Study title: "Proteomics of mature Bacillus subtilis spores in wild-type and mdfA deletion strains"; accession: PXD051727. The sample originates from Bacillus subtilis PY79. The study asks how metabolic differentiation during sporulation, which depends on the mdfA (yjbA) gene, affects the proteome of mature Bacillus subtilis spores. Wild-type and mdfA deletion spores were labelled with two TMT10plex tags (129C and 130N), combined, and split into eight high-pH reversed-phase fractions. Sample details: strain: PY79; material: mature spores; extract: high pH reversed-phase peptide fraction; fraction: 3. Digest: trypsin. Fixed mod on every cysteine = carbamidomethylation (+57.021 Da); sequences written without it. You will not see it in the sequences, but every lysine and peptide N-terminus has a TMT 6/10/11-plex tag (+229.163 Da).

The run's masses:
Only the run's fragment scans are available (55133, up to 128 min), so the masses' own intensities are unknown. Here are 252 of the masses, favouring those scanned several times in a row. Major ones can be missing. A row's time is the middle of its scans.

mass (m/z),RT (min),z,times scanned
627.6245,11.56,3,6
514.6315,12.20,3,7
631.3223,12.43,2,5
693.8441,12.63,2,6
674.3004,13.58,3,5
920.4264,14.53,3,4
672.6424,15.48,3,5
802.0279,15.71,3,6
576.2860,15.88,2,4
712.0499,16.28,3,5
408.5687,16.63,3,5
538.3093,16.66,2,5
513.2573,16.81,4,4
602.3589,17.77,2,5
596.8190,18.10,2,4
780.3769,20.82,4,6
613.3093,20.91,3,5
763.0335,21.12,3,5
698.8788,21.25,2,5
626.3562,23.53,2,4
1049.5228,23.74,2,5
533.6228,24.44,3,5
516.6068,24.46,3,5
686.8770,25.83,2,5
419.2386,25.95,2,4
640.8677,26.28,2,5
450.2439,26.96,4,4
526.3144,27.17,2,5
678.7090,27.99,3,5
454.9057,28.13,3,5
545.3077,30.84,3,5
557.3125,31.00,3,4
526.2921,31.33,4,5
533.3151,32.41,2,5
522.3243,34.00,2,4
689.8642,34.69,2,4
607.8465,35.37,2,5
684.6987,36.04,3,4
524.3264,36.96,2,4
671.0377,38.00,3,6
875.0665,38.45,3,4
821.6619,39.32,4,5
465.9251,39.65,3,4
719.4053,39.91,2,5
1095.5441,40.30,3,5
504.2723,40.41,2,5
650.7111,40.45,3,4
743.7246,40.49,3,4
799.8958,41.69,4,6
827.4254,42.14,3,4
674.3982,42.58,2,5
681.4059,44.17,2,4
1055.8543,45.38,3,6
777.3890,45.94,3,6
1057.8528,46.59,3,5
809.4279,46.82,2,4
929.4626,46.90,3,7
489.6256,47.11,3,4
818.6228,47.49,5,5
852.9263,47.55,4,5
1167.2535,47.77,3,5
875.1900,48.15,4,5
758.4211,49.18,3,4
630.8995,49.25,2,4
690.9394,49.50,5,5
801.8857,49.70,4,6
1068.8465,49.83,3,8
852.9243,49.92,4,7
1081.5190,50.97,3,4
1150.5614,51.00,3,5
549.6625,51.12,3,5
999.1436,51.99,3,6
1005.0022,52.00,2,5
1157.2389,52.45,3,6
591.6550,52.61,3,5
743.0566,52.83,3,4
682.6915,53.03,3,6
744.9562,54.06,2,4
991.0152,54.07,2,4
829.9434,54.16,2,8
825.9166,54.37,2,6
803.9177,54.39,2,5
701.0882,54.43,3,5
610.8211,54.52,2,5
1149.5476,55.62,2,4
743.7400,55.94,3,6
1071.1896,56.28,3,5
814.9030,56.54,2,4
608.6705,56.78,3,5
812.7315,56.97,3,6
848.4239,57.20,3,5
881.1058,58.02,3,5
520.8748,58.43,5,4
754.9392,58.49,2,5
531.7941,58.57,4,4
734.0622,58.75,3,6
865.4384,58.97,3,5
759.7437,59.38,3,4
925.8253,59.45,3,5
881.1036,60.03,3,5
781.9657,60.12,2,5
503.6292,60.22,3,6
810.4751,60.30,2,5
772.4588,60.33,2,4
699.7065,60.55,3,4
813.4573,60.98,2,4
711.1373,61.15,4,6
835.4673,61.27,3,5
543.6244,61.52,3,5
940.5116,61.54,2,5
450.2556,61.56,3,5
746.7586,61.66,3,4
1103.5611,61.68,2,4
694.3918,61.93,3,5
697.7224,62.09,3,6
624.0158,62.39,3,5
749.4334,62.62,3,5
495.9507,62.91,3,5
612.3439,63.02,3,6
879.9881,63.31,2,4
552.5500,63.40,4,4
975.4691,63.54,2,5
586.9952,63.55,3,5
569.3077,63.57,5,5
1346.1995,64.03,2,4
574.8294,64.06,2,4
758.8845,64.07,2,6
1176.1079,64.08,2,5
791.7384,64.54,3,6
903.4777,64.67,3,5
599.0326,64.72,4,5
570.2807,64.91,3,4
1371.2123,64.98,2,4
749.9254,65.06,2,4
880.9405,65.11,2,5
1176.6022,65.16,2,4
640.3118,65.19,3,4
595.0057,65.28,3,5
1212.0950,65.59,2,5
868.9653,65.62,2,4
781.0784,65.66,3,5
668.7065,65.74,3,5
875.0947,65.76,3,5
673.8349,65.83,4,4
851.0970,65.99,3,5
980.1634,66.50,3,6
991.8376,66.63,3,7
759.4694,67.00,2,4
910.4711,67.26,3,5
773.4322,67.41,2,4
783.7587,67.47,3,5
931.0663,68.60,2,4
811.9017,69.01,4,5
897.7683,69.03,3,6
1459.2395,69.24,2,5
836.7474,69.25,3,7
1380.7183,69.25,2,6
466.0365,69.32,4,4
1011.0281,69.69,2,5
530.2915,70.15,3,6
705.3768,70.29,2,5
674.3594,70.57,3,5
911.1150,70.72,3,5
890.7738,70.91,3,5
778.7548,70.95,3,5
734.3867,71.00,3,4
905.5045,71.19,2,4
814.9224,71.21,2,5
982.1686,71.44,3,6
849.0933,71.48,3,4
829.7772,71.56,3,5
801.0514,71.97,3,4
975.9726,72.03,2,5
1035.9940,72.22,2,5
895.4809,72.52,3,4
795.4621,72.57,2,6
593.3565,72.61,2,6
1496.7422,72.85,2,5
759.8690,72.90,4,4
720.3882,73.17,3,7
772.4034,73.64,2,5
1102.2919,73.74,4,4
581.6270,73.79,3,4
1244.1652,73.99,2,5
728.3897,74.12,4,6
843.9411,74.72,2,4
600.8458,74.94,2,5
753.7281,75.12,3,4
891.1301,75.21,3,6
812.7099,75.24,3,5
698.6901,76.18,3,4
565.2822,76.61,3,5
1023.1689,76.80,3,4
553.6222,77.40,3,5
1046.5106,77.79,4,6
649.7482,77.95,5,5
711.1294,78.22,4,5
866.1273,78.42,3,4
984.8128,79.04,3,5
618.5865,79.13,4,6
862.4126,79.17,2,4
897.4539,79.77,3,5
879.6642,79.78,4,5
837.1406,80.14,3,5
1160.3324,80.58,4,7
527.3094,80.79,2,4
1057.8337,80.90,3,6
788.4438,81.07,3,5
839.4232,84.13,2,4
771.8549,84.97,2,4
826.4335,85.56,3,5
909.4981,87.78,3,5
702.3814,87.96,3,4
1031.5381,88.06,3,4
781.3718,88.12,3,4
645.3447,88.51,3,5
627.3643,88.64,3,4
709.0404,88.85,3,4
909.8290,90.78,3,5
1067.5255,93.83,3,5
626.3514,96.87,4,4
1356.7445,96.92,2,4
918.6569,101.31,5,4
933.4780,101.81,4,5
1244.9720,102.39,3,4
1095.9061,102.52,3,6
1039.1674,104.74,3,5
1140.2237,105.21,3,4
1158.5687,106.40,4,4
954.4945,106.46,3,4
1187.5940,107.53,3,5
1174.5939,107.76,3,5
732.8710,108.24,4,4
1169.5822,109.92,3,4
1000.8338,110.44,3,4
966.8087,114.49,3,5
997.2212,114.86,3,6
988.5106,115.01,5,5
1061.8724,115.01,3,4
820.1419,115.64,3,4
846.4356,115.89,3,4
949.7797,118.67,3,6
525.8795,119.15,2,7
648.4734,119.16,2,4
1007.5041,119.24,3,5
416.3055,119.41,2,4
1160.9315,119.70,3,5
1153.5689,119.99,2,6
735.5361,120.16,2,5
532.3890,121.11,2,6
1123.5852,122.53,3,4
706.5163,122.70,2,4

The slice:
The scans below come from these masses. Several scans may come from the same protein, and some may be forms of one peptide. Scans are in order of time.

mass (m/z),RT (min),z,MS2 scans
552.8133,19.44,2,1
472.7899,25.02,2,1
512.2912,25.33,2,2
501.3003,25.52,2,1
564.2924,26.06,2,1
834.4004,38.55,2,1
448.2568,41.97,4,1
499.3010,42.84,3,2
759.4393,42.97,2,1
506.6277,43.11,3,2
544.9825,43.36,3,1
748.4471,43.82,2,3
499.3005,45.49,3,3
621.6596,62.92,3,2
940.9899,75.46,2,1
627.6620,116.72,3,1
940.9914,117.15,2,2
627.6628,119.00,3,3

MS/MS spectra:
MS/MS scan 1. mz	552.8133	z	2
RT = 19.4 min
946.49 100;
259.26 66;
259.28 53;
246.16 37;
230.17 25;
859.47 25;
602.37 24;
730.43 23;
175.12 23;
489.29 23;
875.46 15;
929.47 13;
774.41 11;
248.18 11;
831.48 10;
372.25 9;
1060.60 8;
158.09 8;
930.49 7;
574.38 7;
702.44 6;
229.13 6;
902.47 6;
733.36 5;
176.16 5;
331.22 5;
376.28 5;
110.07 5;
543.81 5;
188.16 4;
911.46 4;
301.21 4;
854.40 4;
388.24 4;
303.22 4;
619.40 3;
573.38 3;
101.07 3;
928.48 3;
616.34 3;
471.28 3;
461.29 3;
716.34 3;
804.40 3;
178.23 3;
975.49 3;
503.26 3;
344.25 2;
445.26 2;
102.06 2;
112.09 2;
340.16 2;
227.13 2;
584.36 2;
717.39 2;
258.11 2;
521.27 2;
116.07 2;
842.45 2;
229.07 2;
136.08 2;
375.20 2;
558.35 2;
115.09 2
Putative peptide: TGTLQEAR
Match confidence: 99%
From: Small ribosomal subunit protein bS21 (rpsU, P21478)
Fragment assignments:
946.49 100 ?;
259.26 66 ?;
259.28 53 ?;
246.16 37 y2;
230.17 25 intact tag;
859.47 25 b6;
602.37 24 b4;
730.43 23 b5;
175.12 23 y1;
489.29 23 b3;
875.46 15 ?;
929.47 13 ?;
774.41 11 y7;
248.18 11 ?;
831.48 10 a6;
372.25 9 ?;
1060.60 8 ?;
158.09 8 y1-NH3;
930.49 7 ?;
574.38 7 a4;
702.44 6 a5;
229.13 6 y2-NH3;
902.47 6 ?;
733.36 5 ?;
176.16 5 ?;
331.22 5 b1;
376.28 5 ?;
110.07 5 ?;
543.81 5 prec-H2O++;
188.16 4 ?;
911.46 4 ?;
301.21 4 ?;
854.40 4 ?;
388.24 4 b2;
303.22 4 a1;
619.40 3 ?;
573.38 3 ?;
101.07 3 Q immonium;
928.48 3 ?;
616.34 3 y5;
471.28 3 b3-H2O;
461.29 3 a3;
716.34 3 ?;
804.40 3 ?;
178.23 3 ?;
975.49 3 ?;
503.26 3 y4;
344.25 2 ?;
445.26 2 ?;
102.06 2 E immonium;
112.09 2 R-NH3 immonium;
340.16 2 ?;
227.13 2 ?;
584.36 2 b4-H2O;
717.39 2 y6;
258.11 2 ?;
521.27 2 ?;
116.07 2 ?;
842.45 2 b6-NH3;
229.07 2 ?;
136.08 2 ?;
375.20 2 y3;
558.35 2 ?;
115.09 2 ?

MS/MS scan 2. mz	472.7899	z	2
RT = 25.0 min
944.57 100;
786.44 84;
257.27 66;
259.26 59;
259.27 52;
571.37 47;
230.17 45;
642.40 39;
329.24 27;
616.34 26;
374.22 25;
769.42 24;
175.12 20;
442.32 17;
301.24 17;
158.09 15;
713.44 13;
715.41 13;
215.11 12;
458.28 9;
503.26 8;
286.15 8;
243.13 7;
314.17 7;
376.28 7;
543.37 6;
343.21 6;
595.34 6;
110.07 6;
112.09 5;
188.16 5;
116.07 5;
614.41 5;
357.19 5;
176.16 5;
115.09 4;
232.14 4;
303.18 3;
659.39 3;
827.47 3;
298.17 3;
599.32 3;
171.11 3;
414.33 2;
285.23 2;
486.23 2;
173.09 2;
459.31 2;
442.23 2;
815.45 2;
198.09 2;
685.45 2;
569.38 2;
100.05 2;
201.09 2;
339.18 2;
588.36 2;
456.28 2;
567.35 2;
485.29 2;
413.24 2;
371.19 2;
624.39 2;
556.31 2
Putative peptide: VIEAAGR
Match confidence: 99%
From: Spore coat protein GerQ (gerQ, P39620)
Fragment assignments:
944.57 100 prec;
786.44 84 ?;
257.27 66 ?;
259.26 59 ?;
259.27 52 ?;
571.37 47 b3;
230.17 45 intact tag;
642.40 39 b4;
329.24 27 b1;
616.34 26 y6;
374.22 25 y4;
769.42 24 ?;
175.12 20 y1;
442.32 17 b2;
301.24 17 a1;
158.09 15 y1-NH3;
713.44 13 b5;
715.41 13 ?;
215.11 12 y2-NH3;
458.28 9 ?;
503.26 8 y5;
286.15 8 y3-NH3;
243.13 7 ?;
314.17 7 int IEA;
376.28 7 ?;
543.37 6 a3;
343.21 6 ?;
595.34 6 ?;
110.07 6 ?;
112.09 5 R-NH3 immonium;
188.16 5 ?;
116.07 5 ?;
614.41 5 a4;
357.19 5 y4-NH3;
176.16 5 ?;
115.09 4 ?;
232.14 4 y2;
303.18 3 y3;
659.39 3 ?;
827.47 3 ?;
298.17 3 ?;
599.32 3 y6-NH3;
171.11 3 ?;
414.33 2 a2;
285.23 2 ?;
486.23 2 y5-NH3;
173.09 2 ?;
459.31 2 ?;
442.23 2 ?;
815.45 2 ?;
198.09 2 ?;
685.45 2 a5;
569.38 2 ?;
100.05 2 ?;
201.09 2 ?;
339.18 2 ?;
588.36 2 ?;
456.28 2 ?;
567.35 2 ?;
485.29 2 ?;
413.24 2 ?;
371.19 2 ?;
624.39 2 b4-H2O;
556.31 2 ?

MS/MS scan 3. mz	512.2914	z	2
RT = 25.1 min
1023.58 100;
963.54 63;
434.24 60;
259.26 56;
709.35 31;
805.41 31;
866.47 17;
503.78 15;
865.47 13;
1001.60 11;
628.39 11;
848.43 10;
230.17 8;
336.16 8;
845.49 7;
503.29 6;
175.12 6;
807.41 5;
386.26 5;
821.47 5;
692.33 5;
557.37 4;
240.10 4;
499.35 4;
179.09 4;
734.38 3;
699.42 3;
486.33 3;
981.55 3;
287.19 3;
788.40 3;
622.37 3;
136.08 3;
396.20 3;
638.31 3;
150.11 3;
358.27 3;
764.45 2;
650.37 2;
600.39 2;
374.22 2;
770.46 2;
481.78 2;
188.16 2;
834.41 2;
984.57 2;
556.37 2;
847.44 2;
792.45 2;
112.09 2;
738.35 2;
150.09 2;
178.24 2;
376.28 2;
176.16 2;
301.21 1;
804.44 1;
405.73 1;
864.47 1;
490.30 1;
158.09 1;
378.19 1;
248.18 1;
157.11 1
Putative peptide: GVIEAAGR and a sodium ion in place of a proton (+21.982 Da), position not fixed by the fragments
Match confidence: 40%
From: Spore coat protein GerQ (gerQ, P39620), if the peptide is right
Fragment assignments:
1023.58 100 prec;
963.54 63 ?;
434.24 60 ?;
259.26 56 ?;
709.35 31 ?;
805.41 31 ?;
866.47 17 ?;
503.78 15 prec-NH3++;
865.47 13 ?;
1001.60 11 ?;
628.39 11 ?;
848.43 10 ?;
230.17 8 intact tag;
336.16 8 ?;
845.49 7 ?;
503.29 6 prec-H2O++;
175.12 6 y1;
807.41 5 ?;
386.26 5 b2;
821.47 5 ?;
692.33 5 ?;
557.37 4 ?;
240.10 4 ?;
499.35 4 b3;
179.09 4 ?;
734.38 3 ?;
699.42 3 ?;
486.33 3 ?;
981.55 3 ?;
287.19 3 b1;
788.40 3 ?;
622.37 3 a4;
136.08 3 ?;
396.20 3 ?;
638.31 3 ?;
150.11 3 ?;
358.27 3 a2;
764.45 2 a6;
650.37 2 b4;
600.39 2 ?;
374.22 2 y4;
770.46 2 ?;
481.78 2 ?;
188.16 2 ?;
834.41 2 ?;
984.57 2 ?;
556.37 2 ?;
847.44 2 ?;
792.45 2 b6;
112.09 2 R-NH3 immonium;
738.35 2 ?;
150.09 2 ?;
178.24 2 ?;
376.28 2 ?;
176.16 2 ?;
301.21 1 ?;
804.44 1 ?;
405.73 1 ?;
864.47 1 ?;
490.30 1 ?;
158.09 1 y1-NH3;
378.19 1 ?;
248.18 1 ?;
157.11 1 y1-H2O

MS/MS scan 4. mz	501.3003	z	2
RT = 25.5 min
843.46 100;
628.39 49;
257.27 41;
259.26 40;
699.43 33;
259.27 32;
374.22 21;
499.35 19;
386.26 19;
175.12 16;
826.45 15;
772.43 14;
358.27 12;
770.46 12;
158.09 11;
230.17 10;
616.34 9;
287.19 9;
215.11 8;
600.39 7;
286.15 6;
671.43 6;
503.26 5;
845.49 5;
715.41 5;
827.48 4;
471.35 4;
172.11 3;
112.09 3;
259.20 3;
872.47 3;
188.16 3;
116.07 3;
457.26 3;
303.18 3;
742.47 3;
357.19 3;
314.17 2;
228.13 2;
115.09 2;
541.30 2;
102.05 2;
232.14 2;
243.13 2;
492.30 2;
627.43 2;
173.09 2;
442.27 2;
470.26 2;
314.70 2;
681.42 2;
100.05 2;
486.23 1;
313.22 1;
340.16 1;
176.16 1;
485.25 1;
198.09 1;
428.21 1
Relative to scan 2, this peptide measures about 57.02 Da heavier. Recurring here: scan 2's y1, y2, y3, y4, y5 and y6. Shifted by that mass: that scan's b1 to 386.26 (b2 here), b2 to 499.35 (b3 here), b3 to 628.39 (b4 here), b4 to 699.43 (b5 here), b5 to 770.46 (b6 here).
Putative peptide: GVIEAAGR
Match confidence: 99%
From: Spore coat protein GerQ (gerQ, P39620)
Fragment assignments:
843.46 100 ?;
628.39 49 b4;
257.27 41 ?;
259.26 40 ?;
699.43 33 b5;
259.27 32 ?;
374.22 21 y4;
499.35 19 b3;
386.26 19 b2;
175.12 16 y1;
826.45 15 ?;
772.43 14 ?;
358.27 12 a2;
770.46 12 b6;
158.09 11 y1-NH3;
230.17 10 intact tag;
616.34 9 y6;
287.19 9 b1;
215.11 8 y2-NH3;
600.39 7 a4;
286.15 6 y3-NH3;
671.43 6 a5;
503.26 5 y5;
845.49 5 ?;
715.41 5 y7;
827.48 4 b7;
471.35 4 a3;
172.11 3 ?;
112.09 3 R-NH3 immonium;
259.20 3 a1;
872.47 3 ?;
188.16 3 ?;
116.07 3 ?;
457.26 3 ?;
303.18 3 y3;
742.47 3 a6;
357.19 3 y4-NH3;
314.17 2 int IEA;
228.13 2 ?;
115.09 2 ?;
541.30 2 ?;
102.05 2 E immonium;
232.14 2 y2;
243.13 2 int IE;
492.30 2 prec-H2O++;
627.43 2 ?;
173.09 2 ?;
442.27 2 ?;
470.26 2 ?;
314.70 2 ?;
681.42 2 b5-H2O;
100.05 2 ?;
486.23 1 y5-NH3;
313.22 1 ?;
340.16 1 ?;
176.16 1 ?;
485.25 1 y5-H2O;
198.09 1 ?;
428.21 1 ?

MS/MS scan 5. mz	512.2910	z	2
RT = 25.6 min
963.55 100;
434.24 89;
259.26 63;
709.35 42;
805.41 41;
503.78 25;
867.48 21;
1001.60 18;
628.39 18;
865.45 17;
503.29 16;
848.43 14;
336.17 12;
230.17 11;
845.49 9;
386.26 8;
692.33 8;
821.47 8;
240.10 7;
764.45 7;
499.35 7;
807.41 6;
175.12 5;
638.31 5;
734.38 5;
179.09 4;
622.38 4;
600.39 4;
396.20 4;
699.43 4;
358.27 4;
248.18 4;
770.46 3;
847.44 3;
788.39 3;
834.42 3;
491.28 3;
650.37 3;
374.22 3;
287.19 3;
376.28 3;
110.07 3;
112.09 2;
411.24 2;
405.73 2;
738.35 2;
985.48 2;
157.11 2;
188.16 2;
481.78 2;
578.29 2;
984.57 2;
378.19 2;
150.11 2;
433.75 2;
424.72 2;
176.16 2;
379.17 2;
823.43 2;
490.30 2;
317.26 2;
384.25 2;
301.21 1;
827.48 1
Putative peptide: no peptide assigned

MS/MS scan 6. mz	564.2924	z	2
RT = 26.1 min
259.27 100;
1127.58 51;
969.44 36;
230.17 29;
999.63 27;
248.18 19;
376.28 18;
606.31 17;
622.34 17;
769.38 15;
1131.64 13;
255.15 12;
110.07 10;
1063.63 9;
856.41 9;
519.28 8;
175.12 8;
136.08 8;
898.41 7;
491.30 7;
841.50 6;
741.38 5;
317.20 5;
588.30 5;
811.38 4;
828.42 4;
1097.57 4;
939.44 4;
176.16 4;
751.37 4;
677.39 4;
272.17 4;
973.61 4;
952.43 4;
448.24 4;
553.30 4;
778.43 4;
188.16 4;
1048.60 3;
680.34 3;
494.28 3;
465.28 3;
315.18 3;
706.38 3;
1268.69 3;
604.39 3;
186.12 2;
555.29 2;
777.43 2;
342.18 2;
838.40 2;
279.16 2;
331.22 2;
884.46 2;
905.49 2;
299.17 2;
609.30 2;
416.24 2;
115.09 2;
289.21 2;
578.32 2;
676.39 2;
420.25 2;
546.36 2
Putative peptide: SMASYSPR
Match confidence: 99%
From: Spore coat protein GerQ (gerQ, P39620)
Fragment assignments:
259.27 100 ?;
1127.58 51 prec;
969.44 36 ?;
230.17 29 intact tag;
999.63 27 ?;
248.18 19 ?;
376.28 18 ?;
606.31 17 b4;
622.34 17 ?;
769.38 15 b5;
1131.64 13 ?;
255.15 12 y2-NH3;
110.07 10 ?;
1063.63 9 ?;
856.41 9 b6;
519.28 8 b3;
175.12 8 y1;
136.08 8 Y immonium;
898.41 7 ?;
491.30 7 ?;
841.50 6 ?;
741.38 5 a5;
317.20 5 b1;
588.30 5 b4-H2O;
811.38 4 y7;
828.42 4 a6;
1097.57 4 ?;
939.44 4 ?;
176.16 4 ?;
751.37 4 b5-H2O;
677.39 4 ?;
272.17 4 y2;
973.61 4 ?;
952.43 4 ?;
448.24 4 b2;
553.30 4 ?;
778.43 4 ?;
188.16 4 ?;
1048.60 3 ?;
680.34 3 y6;
494.28 3 ?;
465.28 3 ?;
315.18 3 ?;
706.38 3 ?;
1268.69 3 ?;
604.39 3 ?;
186.12 2 ?;
555.29 2 prec-H2O++;
777.43 2 ?;
342.18 2 y3-NH3;
838.40 2 b6-H2O;
279.16 2 ?;
331.22 2 ?;
884.46 2 ?;
905.49 2 ?;
299.17 2 ?;
609.30 2 y5;
416.24 2 ?;
115.09 2 ?;
289.21 2 a1;
578.32 2 a4;
676.39 2 ?;
420.25 2 a2;
546.36 2 ?

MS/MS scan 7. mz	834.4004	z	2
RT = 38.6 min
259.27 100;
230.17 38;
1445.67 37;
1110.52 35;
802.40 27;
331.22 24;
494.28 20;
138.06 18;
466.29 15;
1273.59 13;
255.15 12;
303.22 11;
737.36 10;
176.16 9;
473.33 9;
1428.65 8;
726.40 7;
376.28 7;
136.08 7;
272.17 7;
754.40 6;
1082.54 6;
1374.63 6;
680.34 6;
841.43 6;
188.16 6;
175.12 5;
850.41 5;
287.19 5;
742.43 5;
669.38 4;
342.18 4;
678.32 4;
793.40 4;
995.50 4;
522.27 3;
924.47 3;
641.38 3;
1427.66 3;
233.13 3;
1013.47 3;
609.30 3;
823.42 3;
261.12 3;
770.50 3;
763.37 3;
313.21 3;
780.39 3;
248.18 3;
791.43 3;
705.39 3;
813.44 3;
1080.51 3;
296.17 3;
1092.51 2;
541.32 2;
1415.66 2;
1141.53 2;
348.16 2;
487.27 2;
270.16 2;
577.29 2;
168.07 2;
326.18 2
Relative to scan 6, this peptide measures about 540.22 Da heavier. Recurring here: that scan's y1, y2, y5 and y6.
Putative peptide: TYPYSM[Oxidation]ASYSPR
Match confidence: 99%
From: Spore coat protein GerQ (gerQ, P39620)
Fragment assignments:
259.27 100 ?;
230.17 38 intact tag;
1445.67 37 ?;
1110.52 35 y10-CH4SO;
802.40 27 prec-CH4SO++;
331.22 24 b1;
494.28 20 b2;
138.06 18 ?;
466.29 15 a2;
1273.59 13 y11-CH4SO;
255.15 12 y2-NH3;
303.22 11 a1;
737.36 10 ?;
176.16 9 ?;
473.33 9 ?;
1428.65 8 ?;
726.40 7 a4;
376.28 7 ?;
136.08 7 Y immonium;
272.17 7 y2;
754.40 6 b4;
1082.54 6 b8-CH4SO;
1374.63 6 ?;
680.34 6 y6;
841.43 6 b5;
188.16 6 ?;
175.12 5 y1;
850.41 5 y8-CH4SO;
287.19 5 ?;
742.43 5 ?;
669.38 4 ?;
342.18 4 y3-NH3;
678.32 4 ?;
793.40 4 ?;
995.50 4 b7-CH4SO;
522.27 3 y4;
924.47 3 b6-CH4SO;
641.38 3 ?;
1427.66 3 ?;
233.13 3 ?;
1013.47 3 y9-CH4SO;
609.30 3 y5;
823.42 3 b5-H2O;
261.12 3 ?;
770.50 3 ?;
763.37 3 y7-CH4SO;
313.21 3 ?;
780.39 3 ?;
248.18 3 ?;
791.43 3 ?;
705.39 3 ?;
813.44 3 a5;
1080.51 3 ?;
296.17 3 ?;
1092.51 2 ?;
541.32 2 ?;
1415.66 2 ?;
1141.53 2 ?;
348.16 2 int PYS;
487.27 2 ?;
270.16 2 ?;
577.29 2 ?;
168.07 2 ?;
326.18 2 ?

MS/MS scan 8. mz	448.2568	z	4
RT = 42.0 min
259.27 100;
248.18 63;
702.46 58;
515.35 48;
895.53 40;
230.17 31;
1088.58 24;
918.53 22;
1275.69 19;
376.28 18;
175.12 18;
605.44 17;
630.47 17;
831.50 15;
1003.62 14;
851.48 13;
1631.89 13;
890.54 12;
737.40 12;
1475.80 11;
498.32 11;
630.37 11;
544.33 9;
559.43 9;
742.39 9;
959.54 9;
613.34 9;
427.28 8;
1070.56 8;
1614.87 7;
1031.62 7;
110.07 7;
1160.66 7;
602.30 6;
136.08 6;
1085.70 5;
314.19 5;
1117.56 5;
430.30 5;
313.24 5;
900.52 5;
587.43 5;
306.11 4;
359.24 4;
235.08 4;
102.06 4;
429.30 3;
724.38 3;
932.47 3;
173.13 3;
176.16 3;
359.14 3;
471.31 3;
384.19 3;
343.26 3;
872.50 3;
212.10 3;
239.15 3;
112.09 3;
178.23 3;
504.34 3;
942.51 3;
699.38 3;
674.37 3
Putative peptide: KN[Deamidated]ESLEDALRR
Match confidence: 99%
From: Small ribosomal subunit protein bS21 (rpsU, P21478)
Fragment assignments:
259.27 100 ?;
248.18 63 ?;
702.46 58 b2;
515.35 48 y4;
895.53 40 ?;
230.17 31 intact tag;
1088.58 24 y9;
918.53 22 b4;
1275.69 19 b7;
376.28 18 ?;
175.12 18 y1;
605.44 17 ?;
630.47 17 ?;
831.50 15 b3;
1003.62 14 a5;
851.48 13 ?;
1631.89 13 ?;
890.54 12 a4;
737.40 12 ?;
1475.80 11 ?;
498.32 11 y4-NH3;
630.37 11 y5;
544.33 9 ?;
559.43 9 a1;
742.39 9 y6-NH3;
959.54 9 y8;
613.34 9 y5-NH3;
427.28 8 y3-NH3;
1070.56 8 y9-H2O;
1614.87 7 ?;
1031.62 7 b5;
110.07 7 ?;
1160.66 7 b6;
602.30 6 y10++;
136.08 6 ?;
1085.70 5 ?;
314.19 5 y2-NH3;
1117.56 5 ?;
430.30 5 ?;
313.24 5 ?;
900.52 5 b4-H2O;
587.43 5 b1;
306.11 4 ?;
359.24 4 ?;
235.08 4 ?;
102.06 4 E immonium;
429.30 3 ?;
724.38 3 ?;
932.47 3 ?;
173.13 3 ?;
176.16 3 ?;
359.14 3 ?;
471.31 3 ?;
384.19 3 ?;
343.26 3 ?;
872.50 3 y7;
212.10 3 ?;
239.15 3 ?;
112.09 3 R-NH3 immonium;
178.23 3 ?;
504.34 3 ?;
942.51 3 y8-NH3;
699.38 3 ?;
674.37 3 ?

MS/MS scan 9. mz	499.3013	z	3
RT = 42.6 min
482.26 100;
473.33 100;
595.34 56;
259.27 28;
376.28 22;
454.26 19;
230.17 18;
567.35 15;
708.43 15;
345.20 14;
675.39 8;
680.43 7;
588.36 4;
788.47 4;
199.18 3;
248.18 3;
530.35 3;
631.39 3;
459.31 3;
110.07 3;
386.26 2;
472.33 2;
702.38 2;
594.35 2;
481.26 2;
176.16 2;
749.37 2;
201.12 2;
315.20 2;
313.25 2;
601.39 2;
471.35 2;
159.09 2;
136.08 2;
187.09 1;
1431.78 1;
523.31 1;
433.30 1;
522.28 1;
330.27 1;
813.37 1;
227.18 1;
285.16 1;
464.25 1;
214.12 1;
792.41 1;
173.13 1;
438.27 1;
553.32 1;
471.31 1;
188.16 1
Putative peptide: DHIIISDPK
Match confidence: 99%
From: Spore coat protein GerQ (gerQ, P39620)
Fragment assignments:
482.26 100 b2;
473.33 100 y2;
595.34 56 b3;
259.27 28 ?;
376.28 22 y1;
454.26 19 a2;
230.17 18 intact tag;
567.35 15 a3;
708.43 15 b4;
345.20 14 b1;
675.39 8 y4;
680.43 7 a4;
588.36 4 y3;
788.47 4 y5;
199.18 3 int II-CO;
248.18 3 ?;
530.35 3 ?;
631.39 3 ?;
459.31 3 ?;
110.07 3 H immonium;
386.26 2 ?;
472.33 2 ?;
702.38 2 ?;
594.35 2 ?;
481.26 2 ?;
176.16 2 ?;
749.37 2 ?;
201.12 2 int IS;
315.20 2 ?;
313.25 2 ?;
601.39 2 ?;
471.35 2 ?;
159.09 2 ?;
136.08 2 ?;
187.09 1 ?;
1431.78 1 ?;
523.31 1 ?;
433.30 1 ?;
522.28 1 ?;
330.27 1 ?;
813.37 1 ?;
227.18 1 int II;
285.16 1 ?;
464.25 1 b2-H2O;
214.12 1 ?;
792.41 1 ?;
173.13 1 int IS-CO;
438.27 1 ?;
553.32 1 ?;
471.31 1 ?;
188.16 1 ?

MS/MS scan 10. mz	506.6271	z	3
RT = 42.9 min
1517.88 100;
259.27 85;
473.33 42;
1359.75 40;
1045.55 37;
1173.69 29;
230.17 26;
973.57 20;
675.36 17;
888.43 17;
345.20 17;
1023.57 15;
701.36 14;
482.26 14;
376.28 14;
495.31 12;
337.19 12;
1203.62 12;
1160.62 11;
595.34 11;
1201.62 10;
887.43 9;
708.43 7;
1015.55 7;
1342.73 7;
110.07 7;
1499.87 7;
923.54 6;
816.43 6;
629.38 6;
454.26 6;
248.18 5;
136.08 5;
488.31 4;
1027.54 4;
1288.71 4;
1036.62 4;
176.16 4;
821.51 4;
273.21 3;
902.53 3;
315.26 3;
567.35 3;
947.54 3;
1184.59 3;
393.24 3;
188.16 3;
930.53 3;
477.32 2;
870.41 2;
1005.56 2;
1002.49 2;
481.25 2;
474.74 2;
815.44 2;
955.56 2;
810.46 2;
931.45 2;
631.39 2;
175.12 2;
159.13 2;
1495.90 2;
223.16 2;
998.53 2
Relative to scan 9, the neutral mass is about 21.98 Da heavier. Recurring here: that scan's b1, b2, b3, b4, y1 and y2. Moved by the same mass: scan 9's y5 to 810.46.
Putative peptide: DHIIISDPK + a sodium ion in place of a proton (+21.982 Da) (site open)
Match confidence: 90%
From: Spore coat protein GerQ (gerQ, P39620)
Fragment assignments:
1517.88 100 prec;
259.27 85 ?;
473.33 42 y2;
1359.75 40 ?;
1045.55 37 b7;
1173.69 29 y8;
230.17 26 intact tag;
973.57 20 ?;
675.36 17 ?;
888.43 17 ?;
345.20 17 b1;
1023.57 15 ?;
701.36 14 ?;
482.26 14 b2;
376.28 14 y1;
495.31 12 ?;
337.19 12 ?;
1203.62 12 ?;
1160.62 11 ?;
595.34 11 b3;
1201.62 10 ?;
887.43 9 ?;
708.43 7 b4;
1015.55 7 ?;
1342.73 7 ?;
110.07 7 H immonium;
1499.87 7 ?;
923.54 6 y6;
816.43 6 ?;
629.38 6 ?;
454.26 6 a2;
248.18 5 ?;
136.08 5 ?;
488.31 4 ?;
1027.54 4 b7-H2O;
1288.71 4 ?;
1036.62 4 y7;
176.16 4 ?;
821.51 4 b5;
273.21 3 ?;
902.53 3 ?;
315.26 3 ?;
567.35 3 a3;
947.54 3 ?;
1184.59 3 ?;
393.24 3 ?;
188.16 3 ?;
930.53 3 ?;
477.32 2 ?;
870.41 2 ?;
1005.56 2 ?;
1002.49 2 ?;
481.25 2 ?;
474.74 2 ?;
815.44 2 ?;
955.56 2 ?;
810.46 2 y5;
931.45 2 ?;
631.39 2 ?;
175.12 2 ?;
159.13 2 ?;
1495.90 2 ?;
223.16 2 ?;
998.53 2 ?

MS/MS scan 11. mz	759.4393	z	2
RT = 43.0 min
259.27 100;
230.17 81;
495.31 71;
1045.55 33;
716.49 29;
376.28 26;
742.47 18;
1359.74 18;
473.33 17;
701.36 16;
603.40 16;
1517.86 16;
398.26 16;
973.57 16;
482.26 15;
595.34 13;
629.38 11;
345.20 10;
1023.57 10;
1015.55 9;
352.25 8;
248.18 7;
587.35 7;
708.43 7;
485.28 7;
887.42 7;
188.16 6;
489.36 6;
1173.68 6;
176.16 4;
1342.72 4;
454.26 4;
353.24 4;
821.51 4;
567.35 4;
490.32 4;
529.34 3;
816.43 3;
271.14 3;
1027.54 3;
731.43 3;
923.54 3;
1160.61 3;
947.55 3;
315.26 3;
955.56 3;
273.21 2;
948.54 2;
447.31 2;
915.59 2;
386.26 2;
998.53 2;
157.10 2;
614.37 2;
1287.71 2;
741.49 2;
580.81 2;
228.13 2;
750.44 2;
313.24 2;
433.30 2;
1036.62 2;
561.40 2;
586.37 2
Same neutral mass as scan 10, at another charge and at about the same time. Recurring here: that scan's b4, b5, b7, y1, y2, y6, y7 and y8.
Putative peptide: DHIIISDPK, carrying a sodium ion in place of a proton (+21.982 Da) at an undetermined site
Match confidence: 90%
From: Spore coat protein GerQ (gerQ, P39620)
Fragment assignments:
259.27 100 ?;
230.17 81 intact tag;
495.31 71 ?;
1045.55 33 b7;
716.49 29 ?;
376.28 26 y1;
742.47 18 ?;
1359.74 18 ?;
473.33 17 y2;
701.36 16 ?;
603.40 16 ?;
1517.86 16 ?;
398.26 16 ?;
973.57 16 ?;
482.26 15 b2;
595.34 13 b3;
629.38 11 ?;
345.20 10 b1;
1023.57 10 ?;
1015.55 9 ?;
352.25 8 ?;
248.18 7 ?;
587.35 7 y8++;
708.43 7 b4;
485.28 7 ?;
887.42 7 ?;
188.16 6 ?;
489.36 6 ?;
1173.68 6 y8;
176.16 4 ?;
1342.72 4 ?;
454.26 4 a2;
353.24 4 ?;
821.51 4 b5;
567.35 4 a3;
490.32 4 ?;
529.34 3 ?;
816.43 3 ?;
271.14 3 ?;
1027.54 3 b7-H2O;
731.43 3 ?;
923.54 3 y6;
1160.61 3 ?;
947.55 3 ?;
315.26 3 ?;
955.56 3 ?;
273.21 2 ?;
948.54 2 ?;
447.31 2 ?;
915.59 2 ?;
386.26 2 ?;
998.53 2 ?;
157.10 2 ?;
614.37 2 ?;
1287.71 2 ?;
741.49 2 ?;
580.81 2 ?;
228.13 2 ?;
750.44 2 prec-H2O++;
313.24 2 ?;
433.30 2 ?;
1036.62 2 y7;
561.40 2 ?;
586.37 2 ?

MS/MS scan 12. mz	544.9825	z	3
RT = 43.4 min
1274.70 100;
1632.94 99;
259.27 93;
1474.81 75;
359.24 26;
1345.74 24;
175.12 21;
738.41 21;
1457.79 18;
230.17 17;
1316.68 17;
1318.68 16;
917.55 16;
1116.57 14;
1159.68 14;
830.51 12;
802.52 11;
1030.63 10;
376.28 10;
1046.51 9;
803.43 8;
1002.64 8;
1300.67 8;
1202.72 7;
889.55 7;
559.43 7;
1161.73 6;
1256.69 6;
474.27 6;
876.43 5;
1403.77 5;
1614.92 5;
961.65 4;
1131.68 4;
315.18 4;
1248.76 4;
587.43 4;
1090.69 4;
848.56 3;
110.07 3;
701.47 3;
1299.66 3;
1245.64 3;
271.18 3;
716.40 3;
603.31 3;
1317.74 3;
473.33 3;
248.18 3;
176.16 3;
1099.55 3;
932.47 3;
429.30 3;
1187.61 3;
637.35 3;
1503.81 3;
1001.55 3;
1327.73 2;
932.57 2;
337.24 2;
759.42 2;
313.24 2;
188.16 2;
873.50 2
Putative peptide: KNESLEDALR
Match confidence: 99%
From: Small ribosomal subunit protein bS21 (rpsU, P21478)
Fragment assignments:
1274.70 100 b7;
1632.94 99 prec;
259.27 93 ?;
1474.81 75 ?;
359.24 26 y3;
1345.74 24 b8;
175.12 21 y1;
738.41 21 ?;
1457.79 18 ?;
230.17 17 intact tag;
1316.68 17 ?;
1318.68 16 ?;
917.55 16 b4;
1116.57 14 ?;
1159.68 14 b6;
830.51 12 b3;
802.52 11 a3;
1030.63 10 b5;
376.28 10 ?;
1046.51 9 y9;
803.43 8 y7;
1002.64 8 a5;
1300.67 8 ?;
1202.72 7 ?;
889.55 7 a4;
559.43 7 a1;
1161.73 6 ?;
1256.69 6 b7-H2O;
474.27 6 y4;
876.43 5 ?;
1403.77 5 ?;
1614.92 5 ?;
961.65 4 ?;
1131.68 4 a6;
315.18 4 ?;
1248.76 4 ?;
587.43 4 b1;
1090.69 4 ?;
848.56 3 ?;
110.07 3 ?;
701.47 3 b2;
1299.66 3 ?;
1245.64 3 ?;
271.18 3 y2-NH3;
716.40 3 y6;
603.31 3 y5;
1317.74 3 a8;
473.33 3 ?;
248.18 3 ?;
176.16 3 ?;
1099.55 3 ?;
932.47 3 y8;
429.30 3 ?;
1187.61 3 ?;
637.35 3 ?;
1503.81 3 ?;
1001.55 3 ?;
1327.73 2 b8-H2O;
932.57 2 ?;
337.24 2 ?;
759.42 2 ?;
313.24 2 ?;
188.16 2 ?;
873.50 2 ?

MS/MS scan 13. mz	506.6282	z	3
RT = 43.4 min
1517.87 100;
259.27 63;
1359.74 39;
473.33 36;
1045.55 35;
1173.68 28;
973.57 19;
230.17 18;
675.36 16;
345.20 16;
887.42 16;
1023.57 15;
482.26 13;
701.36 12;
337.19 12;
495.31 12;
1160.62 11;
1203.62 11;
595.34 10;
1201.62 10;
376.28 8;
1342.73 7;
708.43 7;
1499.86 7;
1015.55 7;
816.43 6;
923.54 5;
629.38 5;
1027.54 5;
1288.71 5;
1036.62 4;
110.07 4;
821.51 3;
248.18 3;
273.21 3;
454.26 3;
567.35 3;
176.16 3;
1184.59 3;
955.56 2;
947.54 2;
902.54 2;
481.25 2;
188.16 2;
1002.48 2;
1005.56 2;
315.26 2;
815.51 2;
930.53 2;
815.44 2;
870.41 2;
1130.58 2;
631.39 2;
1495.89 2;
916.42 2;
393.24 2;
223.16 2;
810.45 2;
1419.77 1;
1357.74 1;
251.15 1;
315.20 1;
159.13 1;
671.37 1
Same neutral mass as scan 11, at another charge and at about the same time. Shared peaks include scan 11's b4, b5, b7, y1, y2, y6, y7 and y8.
Putative peptide: DHIIISDPK and a sodium ion in place of a proton (+21.982 Da), position not fixed by the fragments
Match confidence: 90%
From: Spore coat protein GerQ (gerQ, P39620)
Fragment assignments:
1517.87 100 prec;
259.27 63 ?;
1359.74 39 ?;
473.33 36 y2;
1045.55 35 b7;
1173.68 28 y8;
973.57 19 ?;
230.17 18 intact tag;
675.36 16 ?;
345.20 16 b1;
887.42 16 ?;
1023.57 15 ?;
482.26 13 b2;
701.36 12 ?;
337.19 12 ?;
495.31 12 ?;
1160.62 11 ?;
1203.62 11 ?;
595.34 10 b3;
1201.62 10 ?;
376.28 8 y1;
1342.73 7 ?;
708.43 7 b4;
1499.86 7 ?;
1015.55 7 ?;
816.43 6 ?;
923.54 5 y6;
629.38 5 ?;
1027.54 5 b7-H2O;
1288.71 5 ?;
1036.62 4 y7;
110.07 4 H immonium;
821.51 3 b5;
248.18 3 ?;
273.21 3 ?;
454.26 3 a2;
567.35 3 a3;
176.16 3 ?;
1184.59 3 ?;
955.56 2 ?;
947.54 2 ?;
902.54 2 ?;
481.25 2 ?;
188.16 2 ?;
1002.48 2 ?;
1005.56 2 ?;
315.26 2 ?;
815.51 2 ?;
930.53 2 ?;
815.44 2 ?;
870.41 2 ?;
1130.58 2 ?;
631.39 2 ?;
1495.89 2 ?;
916.42 2 ?;
393.24 2 ?;
223.16 2 ?;
810.45 2 y5;
1419.77 1 ?;
1357.74 1 ?;
251.15 1 ?;
315.20 1 ?;
159.13 1 ?;
671.37 1 ?

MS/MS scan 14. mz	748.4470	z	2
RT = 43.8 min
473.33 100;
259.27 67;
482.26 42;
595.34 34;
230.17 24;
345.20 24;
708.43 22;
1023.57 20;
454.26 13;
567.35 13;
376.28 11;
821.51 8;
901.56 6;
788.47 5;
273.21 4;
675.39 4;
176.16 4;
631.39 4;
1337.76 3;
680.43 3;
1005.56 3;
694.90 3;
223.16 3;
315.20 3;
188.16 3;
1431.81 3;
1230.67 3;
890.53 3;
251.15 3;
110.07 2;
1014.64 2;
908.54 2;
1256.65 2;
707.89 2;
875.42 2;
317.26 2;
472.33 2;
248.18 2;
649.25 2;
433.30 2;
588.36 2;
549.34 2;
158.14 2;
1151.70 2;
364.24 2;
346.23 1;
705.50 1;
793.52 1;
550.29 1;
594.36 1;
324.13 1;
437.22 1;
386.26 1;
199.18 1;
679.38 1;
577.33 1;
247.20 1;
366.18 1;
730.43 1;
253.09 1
The same neutral mass as scan 9, in a different charge state. The peaks in common include that scan's b2, b3, b4, y1, y2, y3, y4 and y5.
Putative peptide: DHIIISDPK
Match confidence: 99%
From: Spore coat protein GerQ (gerQ, P39620)
Fragment assignments:
473.33 100 y2;
259.27 67 ?;
482.26 42 b2;
595.34 34 b3;
230.17 24 intact tag;
345.20 24 b1;
708.43 22 b4;
1023.57 20 b7;
454.26 13 a2;
567.35 13 a3;
376.28 11 y1;
821.51 8 b5;
901.56 6 y6;
788.47 5 y5;
273.21 4 ?;
675.39 4 y4;
176.16 4 ?;
631.39 4 ?;
1337.76 3 ?;
680.43 3 a4;
1005.56 3 b7-H2O;
694.90 3 ?;
223.16 3 int HI-CO;
315.20 3 ?;
188.16 3 ?;
1431.81 3 ?;
1230.67 3 ?;
890.53 3 b6-H2O;
251.15 3 int HI;
110.07 2 H immonium;
1014.64 2 y7;
908.54 2 b6;
1256.65 2 ?;
707.89 2 ?;
875.42 2 ?;
317.26 2 ?;
472.33 2 ?;
248.18 2 ?;
649.25 2 ?;
433.30 2 ?;
588.36 2 y3;
549.34 2 ?;
158.14 2 ?;
1151.70 2 y8;
364.24 2 int HII;
346.23 1 ?;
705.50 1 ?;
793.52 1 a5;
550.29 1 ?;
594.36 1 ?;
324.13 1 ?;
437.22 1 ?;
386.26 1 ?;
199.18 1 ?;
679.38 1 ?;
577.33 1 b3-H2O;
247.20 1 ?;
366.18 1 ?;
730.43 1 ?;
253.09 1 ?

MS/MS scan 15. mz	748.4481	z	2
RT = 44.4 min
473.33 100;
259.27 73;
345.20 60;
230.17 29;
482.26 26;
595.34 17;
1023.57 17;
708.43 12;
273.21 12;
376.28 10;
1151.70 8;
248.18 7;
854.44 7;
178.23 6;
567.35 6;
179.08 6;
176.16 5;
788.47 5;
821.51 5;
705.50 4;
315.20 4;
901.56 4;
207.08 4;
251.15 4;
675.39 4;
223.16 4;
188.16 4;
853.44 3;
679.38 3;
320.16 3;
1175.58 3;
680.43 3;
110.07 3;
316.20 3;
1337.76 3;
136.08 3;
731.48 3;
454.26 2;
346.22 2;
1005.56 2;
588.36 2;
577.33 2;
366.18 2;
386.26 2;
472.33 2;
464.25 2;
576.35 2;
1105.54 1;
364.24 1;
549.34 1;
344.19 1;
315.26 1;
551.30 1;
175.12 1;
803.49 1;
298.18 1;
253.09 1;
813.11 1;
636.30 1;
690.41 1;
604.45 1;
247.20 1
The same neutral mass as scan 9, at another charge, but 2 min later. Recurring here: scan 9's b2, b3, b4, y1, y2, y3, y4 and y5.
Putative peptide: DHIIISDPK
Match confidence: 99%
From: Spore coat protein GerQ (gerQ, P39620)
Fragment assignments:
473.33 100 y2;
259.27 73 ?;
345.20 60 b1;
230.17 29 intact tag;
482.26 26 b2;
595.34 17 b3;
1023.57 17 b7;
708.43 12 b4;
273.21 12 ?;
376.28 10 y1;
1151.70 8 y8;
248.18 7 ?;
854.44 7 ?;
178.23 6 ?;
567.35 6 a3;
179.08 6 ?;
176.16 5 ?;
788.47 5 y5;
821.51 5 b5;
705.50 4 ?;
315.20 4 ?;
901.56 4 y6;
207.08 4 ?;
251.15 4 int HI;
675.39 4 y4;
223.16 4 int HI-CO;
188.16 4 ?;
853.44 3 ?;
679.38 3 ?;
320.16 3 ?;
1175.58 3 ?;
680.43 3 a4;
110.07 3 H immonium;
316.20 3 ?;
1337.76 3 ?;
136.08 3 ?;
731.48 3 ?;
454.26 2 a2;
346.22 2 ?;
1005.56 2 b7-H2O;
588.36 2 y3;
577.33 2 b3-H2O;
366.18 2 ?;
386.26 2 ?;
472.33 2 ?;
464.25 2 b2-H2O;
576.35 2 y8++;
1105.54 1 ?;
364.24 1 int HII;
549.34 1 ?;
344.19 1 ?;
315.26 1 ?;
551.30 1 ?;
175.12 1 ?;
803.49 1 b5-H2O;
298.18 1 ?;
253.09 1 ?;
813.11 1 ?;
636.30 1 ?;
690.41 1 b4-H2O;
604.45 1 ?;
247.20 1 ?

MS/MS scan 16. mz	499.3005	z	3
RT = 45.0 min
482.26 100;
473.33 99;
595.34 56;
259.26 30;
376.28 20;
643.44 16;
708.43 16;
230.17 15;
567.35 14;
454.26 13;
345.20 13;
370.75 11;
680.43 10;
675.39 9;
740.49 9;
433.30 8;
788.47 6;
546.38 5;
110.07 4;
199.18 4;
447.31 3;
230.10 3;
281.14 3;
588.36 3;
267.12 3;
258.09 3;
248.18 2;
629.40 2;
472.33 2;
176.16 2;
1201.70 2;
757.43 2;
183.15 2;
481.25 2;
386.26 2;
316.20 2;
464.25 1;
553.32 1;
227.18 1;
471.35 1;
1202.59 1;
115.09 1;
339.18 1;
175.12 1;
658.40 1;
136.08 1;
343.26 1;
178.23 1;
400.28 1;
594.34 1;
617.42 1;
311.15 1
The same neutral mass as scan 14, at another charge. Recurring here: scan 14's b2, b3, b4, y1, y2, y3, y4 and y5.
Putative peptide: DHIIISDPK
Match confidence: 99%
From: Spore coat protein GerQ (gerQ, P39620)
Fragment assignments:
482.26 100 b2;
473.33 99 y2;
595.34 56 b3;
259.26 30 ?;
376.28 20 y1;
643.44 16 ?;
708.43 16 b4;
230.17 15 intact tag;
567.35 14 a3;
454.26 13 a2;
345.20 13 b1;
370.75 11 ?;
680.43 10 a4;
675.39 9 y4;
740.49 9 ?;
433.30 8 ?;
788.47 6 y5;
546.38 5 ?;
110.07 4 H immonium;
199.18 4 int II-CO;
447.31 3 ?;
230.10 3 ?;
281.14 3 ?;
588.36 3 y3;
267.12 3 ?;
258.09 3 ?;
248.18 2 ?;
629.40 2 ?;
472.33 2 ?;
176.16 2 ?;
1201.70 2 ?;
757.43 2 ?;
183.15 2 ?;
481.25 2 ?;
386.26 2 ?;
316.20 2 ?;
464.25 1 b2-H2O;
553.32 1 ?;
227.18 1 int II;
471.35 1 ?;
1202.59 1 ?;
115.09 1 ?;
339.18 1 ?;
175.12 1 ?;
658.40 1 ?;
136.08 1 ?;
343.26 1 ?;
178.23 1 ?;
400.28 1 ?;
594.34 1 ?;
617.42 1 ?;
311.15 1 ?

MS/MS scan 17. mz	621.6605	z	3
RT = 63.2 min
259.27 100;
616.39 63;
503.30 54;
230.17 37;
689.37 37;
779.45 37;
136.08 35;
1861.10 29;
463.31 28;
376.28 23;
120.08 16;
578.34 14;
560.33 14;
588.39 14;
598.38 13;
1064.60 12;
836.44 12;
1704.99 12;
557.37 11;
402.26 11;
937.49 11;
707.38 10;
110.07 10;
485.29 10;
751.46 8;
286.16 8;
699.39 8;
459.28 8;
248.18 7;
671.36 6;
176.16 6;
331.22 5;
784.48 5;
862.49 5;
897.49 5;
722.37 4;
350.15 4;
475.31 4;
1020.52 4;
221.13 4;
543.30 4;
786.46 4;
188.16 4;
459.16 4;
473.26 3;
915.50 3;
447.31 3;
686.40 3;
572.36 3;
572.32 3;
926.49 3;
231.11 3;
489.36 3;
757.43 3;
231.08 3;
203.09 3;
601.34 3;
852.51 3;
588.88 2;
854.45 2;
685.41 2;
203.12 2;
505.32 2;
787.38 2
Putative peptide: TATIYM[Oxidation]TFEN[Ammonia-loss]SK
Match confidence: 75%
From: Spore coat protein GerQ (gerQ, P39620), if the peptide is right
Fragment assignments:
259.27 100 ?;
616.39 63 b4;
503.30 54 b3;
230.17 37 intact tag;
689.37 37 y4;
779.45 37 b5;
136.08 35 Y immonium;
1861.10 29 ?;
463.31 28 y2;
376.28 23 y1;
120.08 16 F immonium;
578.34 14 ?;
560.33 14 y3;
588.39 14 a4;
598.38 13 b4-H2O;
1064.60 12 ?;
836.44 12 y5;
1704.99 12 ?;
557.37 11 ?;
402.26 11 b2;
937.49 11 y6;
707.38 10 ?;
110.07 10 ?;
485.29 10 b3-H2O;
751.46 8 a5;
286.16 8 ?;
699.39 8 ?;
459.28 8 ?;
248.18 7 ?;
671.36 6 y4-H2O;
176.16 6 ?;
331.22 5 b1;
784.48 5 ?;
862.49 5 b6-CH4SO;
897.49 5 ?;
722.37 4 ?;
350.15 4 ?;
475.31 4 a3;
1020.52 4 y7-CH4SO;
221.13 4 ?;
543.30 4 y3-NH3;
786.46 4 ?;
188.16 4 ?;
459.16 4 ?;
473.26 3 ?;
915.50 3 ?;
447.31 3 ?;
686.40 3 ?;
572.36 3 ?;
572.32 3 ?;
926.49 3 b6;
231.11 3 ?;
489.36 3 ?;
757.43 3 ?;
231.08 3 ?;
203.09 3 ?;
601.34 3 ?;
852.51 3 ?;
588.88 2 ?;
854.45 2 ?;
685.41 2 ?;
203.12 2 ?;
505.32 2 ?;
787.38 2 ?

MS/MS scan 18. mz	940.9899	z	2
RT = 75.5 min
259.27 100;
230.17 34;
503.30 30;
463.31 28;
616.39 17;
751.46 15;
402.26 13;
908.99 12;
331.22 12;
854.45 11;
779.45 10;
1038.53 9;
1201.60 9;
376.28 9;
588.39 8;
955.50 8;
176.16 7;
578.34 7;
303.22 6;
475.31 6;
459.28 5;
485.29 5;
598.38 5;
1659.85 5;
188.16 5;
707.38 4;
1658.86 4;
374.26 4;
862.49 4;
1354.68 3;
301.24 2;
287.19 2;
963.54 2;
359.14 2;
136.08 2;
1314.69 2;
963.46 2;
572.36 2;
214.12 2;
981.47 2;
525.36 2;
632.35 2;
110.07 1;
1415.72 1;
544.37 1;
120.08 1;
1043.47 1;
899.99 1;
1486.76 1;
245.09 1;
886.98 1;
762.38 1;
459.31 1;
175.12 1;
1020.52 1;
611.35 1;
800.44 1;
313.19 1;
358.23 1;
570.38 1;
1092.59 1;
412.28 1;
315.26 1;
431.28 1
Putative peptide: TATIYM[Oxidation]TFEN[Deamidated]SK
Match confidence: 99%
From: Spore coat protein GerQ (gerQ, P39620)
Fragment assignments:
259.27 100 ?;
230.17 34 intact tag;
503.30 30 b3;
463.31 28 y2;
616.39 17 b4;
751.46 15 a5;
402.26 13 b2;
908.99 12 prec-CH4SO++;
331.22 12 b1;
854.45 11 y5;
779.45 10 b5;
1038.53 9 y7-CH4SO;
1201.60 9 y8-CH4SO;
376.28 9 y1;
588.39 8 a4;
955.50 8 y6;
176.16 7 ?;
578.34 7 y3;
303.22 6 a1;
475.31 6 a3;
459.28 5 ?;
485.29 5 b3-H2O;
598.38 5 b4-H2O;
1659.85 5 ?;
188.16 5 ?;
707.38 4 y4;
1658.86 4 ?;
374.26 4 a2;
862.49 4 b6-CH4SO;
1354.68 3 b10-CH4SO;
301.24 2 ?;
287.19 2 ?;
963.54 2 b7-CH4SO;
359.14 2 ?;
136.08 2 Y immonium;
1314.69 2 y9-CH4SO;
963.46 2 ?;
572.36 2 ?;
214.12 2 ?;
981.47 2 ?;
525.36 2 ?;
632.35 2 ?;
110.07 1 ?;
1415.72 1 y10-CH4SO;
544.37 1 ?;
120.08 1 F immonium;
1043.47 1 ?;
899.99 1 ?;
1486.76 1 y11-CH4SO;
245.09 1 ?;
886.98 1 ?;
762.38 1 ?;
459.31 1 ?;
175.12 1 ?;
1020.52 1 ?;
611.35 1 ?;
800.44 1 ?;
313.19 1 ?;
358.23 1 ?;
570.38 1 ?;
1092.59 1 ?;
412.28 1 ?;
315.26 1 ?;
431.28 1 ?

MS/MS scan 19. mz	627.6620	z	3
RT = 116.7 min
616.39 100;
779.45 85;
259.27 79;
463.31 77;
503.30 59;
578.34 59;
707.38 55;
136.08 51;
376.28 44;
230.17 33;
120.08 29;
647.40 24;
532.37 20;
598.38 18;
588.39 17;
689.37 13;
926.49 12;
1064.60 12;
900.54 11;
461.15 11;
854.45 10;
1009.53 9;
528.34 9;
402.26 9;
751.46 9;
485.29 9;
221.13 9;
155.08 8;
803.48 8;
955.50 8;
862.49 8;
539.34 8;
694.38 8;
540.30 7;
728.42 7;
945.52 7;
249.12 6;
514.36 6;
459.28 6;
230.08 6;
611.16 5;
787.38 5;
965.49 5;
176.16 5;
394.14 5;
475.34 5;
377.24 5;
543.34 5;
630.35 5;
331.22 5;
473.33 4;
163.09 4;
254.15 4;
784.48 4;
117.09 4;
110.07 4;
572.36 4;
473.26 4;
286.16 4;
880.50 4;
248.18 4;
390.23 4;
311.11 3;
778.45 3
Same neutral mass as scan 18, in a different charge state, but 41 min later. The peaks in common include that scan's b4, b5, y1, y2, y3, y4, y5 and y6.
Putative peptide: TATIYM[Oxidation]TFEN[Deamidated]SK
Match confidence: 99%
From: Spore coat protein GerQ (gerQ, P39620)
Fragment assignments:
616.39 100 b4;
779.45 85 b5;
259.27 79 ?;
463.31 77 y2;
503.30 59 b3;
578.34 59 y3;
707.38 55 y4;
136.08 51 Y immonium;
376.28 44 y1;
230.17 33 intact tag;
120.08 29 F immonium;
647.40 24 ?;
532.37 20 ?;
598.38 18 b4-H2O;
588.39 17 a4;
689.37 13 y4-H2O;
926.49 12 b6;
1064.60 12 ?;
900.54 11 ?;
461.15 11 ?;
854.45 10 y5;
1009.53 9 b7-H2O;
528.34 9 ?;
402.26 9 b2;
751.46 9 a5;
485.29 9 b3-H2O;
221.13 9 int TF-CO;
155.08 8 ?;
803.48 8 ?;
955.50 8 y6;
862.49 8 b6-CH4SO;
539.34 8 ?;
694.38 8 ?;
540.30 7 ?;
728.42 7 ?;
945.52 7 ?;
249.12 6 int TF;
514.36 6 ?;
459.28 6 ?;
230.08 6 ?;
611.16 5 ?;
787.38 5 ?;
965.49 5 ?;
176.16 5 ?;
394.14 5 ?;
475.34 5 ?;
377.24 5 ?;
543.34 5 ?;
630.35 5 ?;
331.22 5 b1;
473.33 4 ?;
163.09 4 ?;
254.15 4 ?;
784.48 4 ?;
117.09 4 ?;
110.07 4 ?;
572.36 4 ?;
473.26 4 ?;
286.16 4 ?;
880.50 4 ?;
248.18 4 ?;
390.23 4 ?;
311.11 3 int YM[Oxidation];
778.45 3 ?

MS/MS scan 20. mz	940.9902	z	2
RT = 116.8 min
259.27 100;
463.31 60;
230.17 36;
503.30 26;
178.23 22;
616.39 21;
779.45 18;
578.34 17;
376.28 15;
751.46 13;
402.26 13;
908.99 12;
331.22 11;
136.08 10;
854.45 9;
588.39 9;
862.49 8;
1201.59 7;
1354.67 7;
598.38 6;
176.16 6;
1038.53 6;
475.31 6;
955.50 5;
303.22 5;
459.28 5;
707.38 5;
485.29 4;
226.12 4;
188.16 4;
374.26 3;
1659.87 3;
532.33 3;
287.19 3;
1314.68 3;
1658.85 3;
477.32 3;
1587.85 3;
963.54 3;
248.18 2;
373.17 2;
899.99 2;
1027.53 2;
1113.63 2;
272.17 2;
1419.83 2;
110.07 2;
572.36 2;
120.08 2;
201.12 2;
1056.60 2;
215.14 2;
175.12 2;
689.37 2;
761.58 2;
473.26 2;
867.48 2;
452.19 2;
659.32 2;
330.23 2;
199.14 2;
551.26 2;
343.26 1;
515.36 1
Same precursor as scan 18, but 41 min later. The peaks in common include that scan's b4, b5, y1, y2, y3, y4, y5 and y6.
Putative peptide: TATIYM[Oxidation]TFEN[Deamidated]SK
Match confidence: 99%
From: Spore coat protein GerQ (gerQ, P39620)
Fragment assignments:
259.27 100 ?;
463.31 60 y2;
230.17 36 intact tag;
503.30 26 b3;
178.23 22 ?;
616.39 21 b4;
779.45 18 b5;
578.34 17 y3;
376.28 15 y1;
751.46 13 a5;
402.26 13 b2;
908.99 12 prec-CH4SO++;
331.22 11 b1;
136.08 10 Y immonium;
854.45 9 y5;
588.39 9 a4;
862.49 8 b6-CH4SO;
1201.59 7 y8-CH4SO;
1354.67 7 b10-CH4SO;
598.38 6 b4-H2O;
176.16 6 ?;
1038.53 6 y7-CH4SO;
475.31 6 a3;
955.50 5 y6;
303.22 5 a1;
459.28 5 ?;
707.38 5 y4;
485.29 4 b3-H2O;
226.12 4 ?;
188.16 4 ?;
374.26 3 a2;
1659.87 3 ?;
532.33 3 ?;
287.19 3 ?;
1314.68 3 y9-CH4SO;
1658.85 3 ?;
477.32 3 ?;
1587.85 3 ?;
963.54 3 b7-CH4SO;
248.18 2 ?;
373.17 2 ?;
899.99 2 ?;
1027.53 2 b7;
1113.63 2 ?;
272.17 2 ?;
1419.83 2 ?;
110.07 2 ?;
572.36 2 ?;
120.08 2 F immonium;
201.12 2 ?;
1056.60 2 ?;
215.14 2 int TI;
175.12 2 ?;
689.37 2 y4-H2O;
761.58 2 ?;
473.26 2 ?;
867.48 2 ?;
452.19 2 ?;
659.32 2 ?;
330.23 2 ?;
199.14 2 ?;
551.26 2 ?;
343.26 1 ?;
515.36 1 ?

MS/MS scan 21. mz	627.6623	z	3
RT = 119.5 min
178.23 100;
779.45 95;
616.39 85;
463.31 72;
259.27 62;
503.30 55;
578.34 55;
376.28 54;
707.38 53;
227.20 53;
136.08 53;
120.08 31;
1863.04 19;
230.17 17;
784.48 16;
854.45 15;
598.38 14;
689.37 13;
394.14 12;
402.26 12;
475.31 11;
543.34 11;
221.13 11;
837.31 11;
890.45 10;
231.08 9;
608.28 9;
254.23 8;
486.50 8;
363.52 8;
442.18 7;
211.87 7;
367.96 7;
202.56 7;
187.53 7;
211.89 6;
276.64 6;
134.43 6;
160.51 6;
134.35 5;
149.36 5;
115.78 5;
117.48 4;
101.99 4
Same neutral mass as scan 18, in a different charge state, but 44 min later. Shared peaks include scan 18's b3, b4, b5, y1, y2, y3, y4 and y5.
Putative peptide: TATIYM[Oxidation]TFEN[Deamidated]SK
Match confidence: 99%
From: Spore coat protein GerQ (gerQ, P39620)
Fragment assignments:
178.23 100 ?;
779.45 95 b5;
616.39 85 b4;
463.31 72 y2;
259.27 62 ?;
503.30 55 b3;
578.34 55 y3;
376.28 54 y1;
707.38 53 y4;
227.20 53 ?;
136.08 53 Y immonium;
120.08 31 F immonium;
1863.04 19 ?;
230.17 17 intact tag;
784.48 16 ?;
854.45 15 y5;
598.38 14 b4-H2O;
689.37 13 y4-H2O;
394.14 12 ?;
402.26 12 b2;
475.31 11 a3;
543.34 11 ?;
221.13 11 ?;
837.31 11 ?;
890.45 10 ?;
231.08 9 ?;
608.28 9 ?;
254.23 8 ?;
486.50 8 ?;
363.52 8 ?;
442.18 7 ?;
211.87 7 ?;
367.96 7 ?;
202.56 7 ?;
187.53 7 ?;
211.89 6 ?;
276.64 6 ?;
134.43 6 ?;
160.51 6 ?;
134.35 5 ?;
149.36 5 ?;
115.78 5 ?;
117.48 4 ?;
101.99 4 ?

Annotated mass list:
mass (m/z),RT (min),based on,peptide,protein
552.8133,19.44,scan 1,TGTLQEAR,rpsU
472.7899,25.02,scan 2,VIEAAGR,gerQ
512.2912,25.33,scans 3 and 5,"GVIEAAGR and a sodium ion in place of a proton (+21.982 Da), position not fixed by the fragments (only a guess)","gerQ, if the peptide is right"
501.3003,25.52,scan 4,GVIEAAGR,gerQ
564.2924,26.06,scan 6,SMASYSPR,gerQ
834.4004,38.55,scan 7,TYPYSM[Oxidation]ASYSPR,gerQ
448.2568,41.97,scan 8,KN[Deamidated]ESLEDALRR,rpsU
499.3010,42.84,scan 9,DHIIISDPK,gerQ
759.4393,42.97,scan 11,DHIIISDPK with a sodium ion in place of a proton (+21.982 Da) (unlocalised),gerQ
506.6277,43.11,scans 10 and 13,DHIIISDPK + a sodium ion in place of a proton (+21.982 Da) (site open),gerQ
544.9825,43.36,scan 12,KNESLEDALR,rpsU
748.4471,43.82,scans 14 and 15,DHIIISDPK,gerQ
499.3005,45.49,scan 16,DHIIISDPK,gerQ
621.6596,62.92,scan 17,TATIYM[Oxidation]TFEN[Ammonia-loss]SK (uncertain),"gerQ, if the peptide is right"
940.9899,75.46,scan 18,TATIYM[Oxidation]TFEN[Deamidated]SK,gerQ
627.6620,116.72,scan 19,TATIYM[Oxidation]TFEN[Deamidated]SK,gerQ
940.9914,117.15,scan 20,TATIYM[Oxidation]TFEN[Deamidated]SK,gerQ
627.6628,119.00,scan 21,TATIYM[Oxidation]TFEN[Deamidated]SK,gerQ

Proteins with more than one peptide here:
- Scans 1, 8 and 12: 3 peptides of Small ribosomal subunit protein bS21 (rpsU, P21478). These scans cover residues 8-18 and 26-33 of its 57 residues.
- Scans 2, 4, 6, 7, 9, 10, 11, 13, 14, 15, 16, 18, 19, 20 and 21: 6 peptides of Spore coat protein GerQ (gerQ, P39620). These scans cover residues 110-121, 130-146 and 170-181 of its 181 residues. Scans 3 and 17 may belong here too.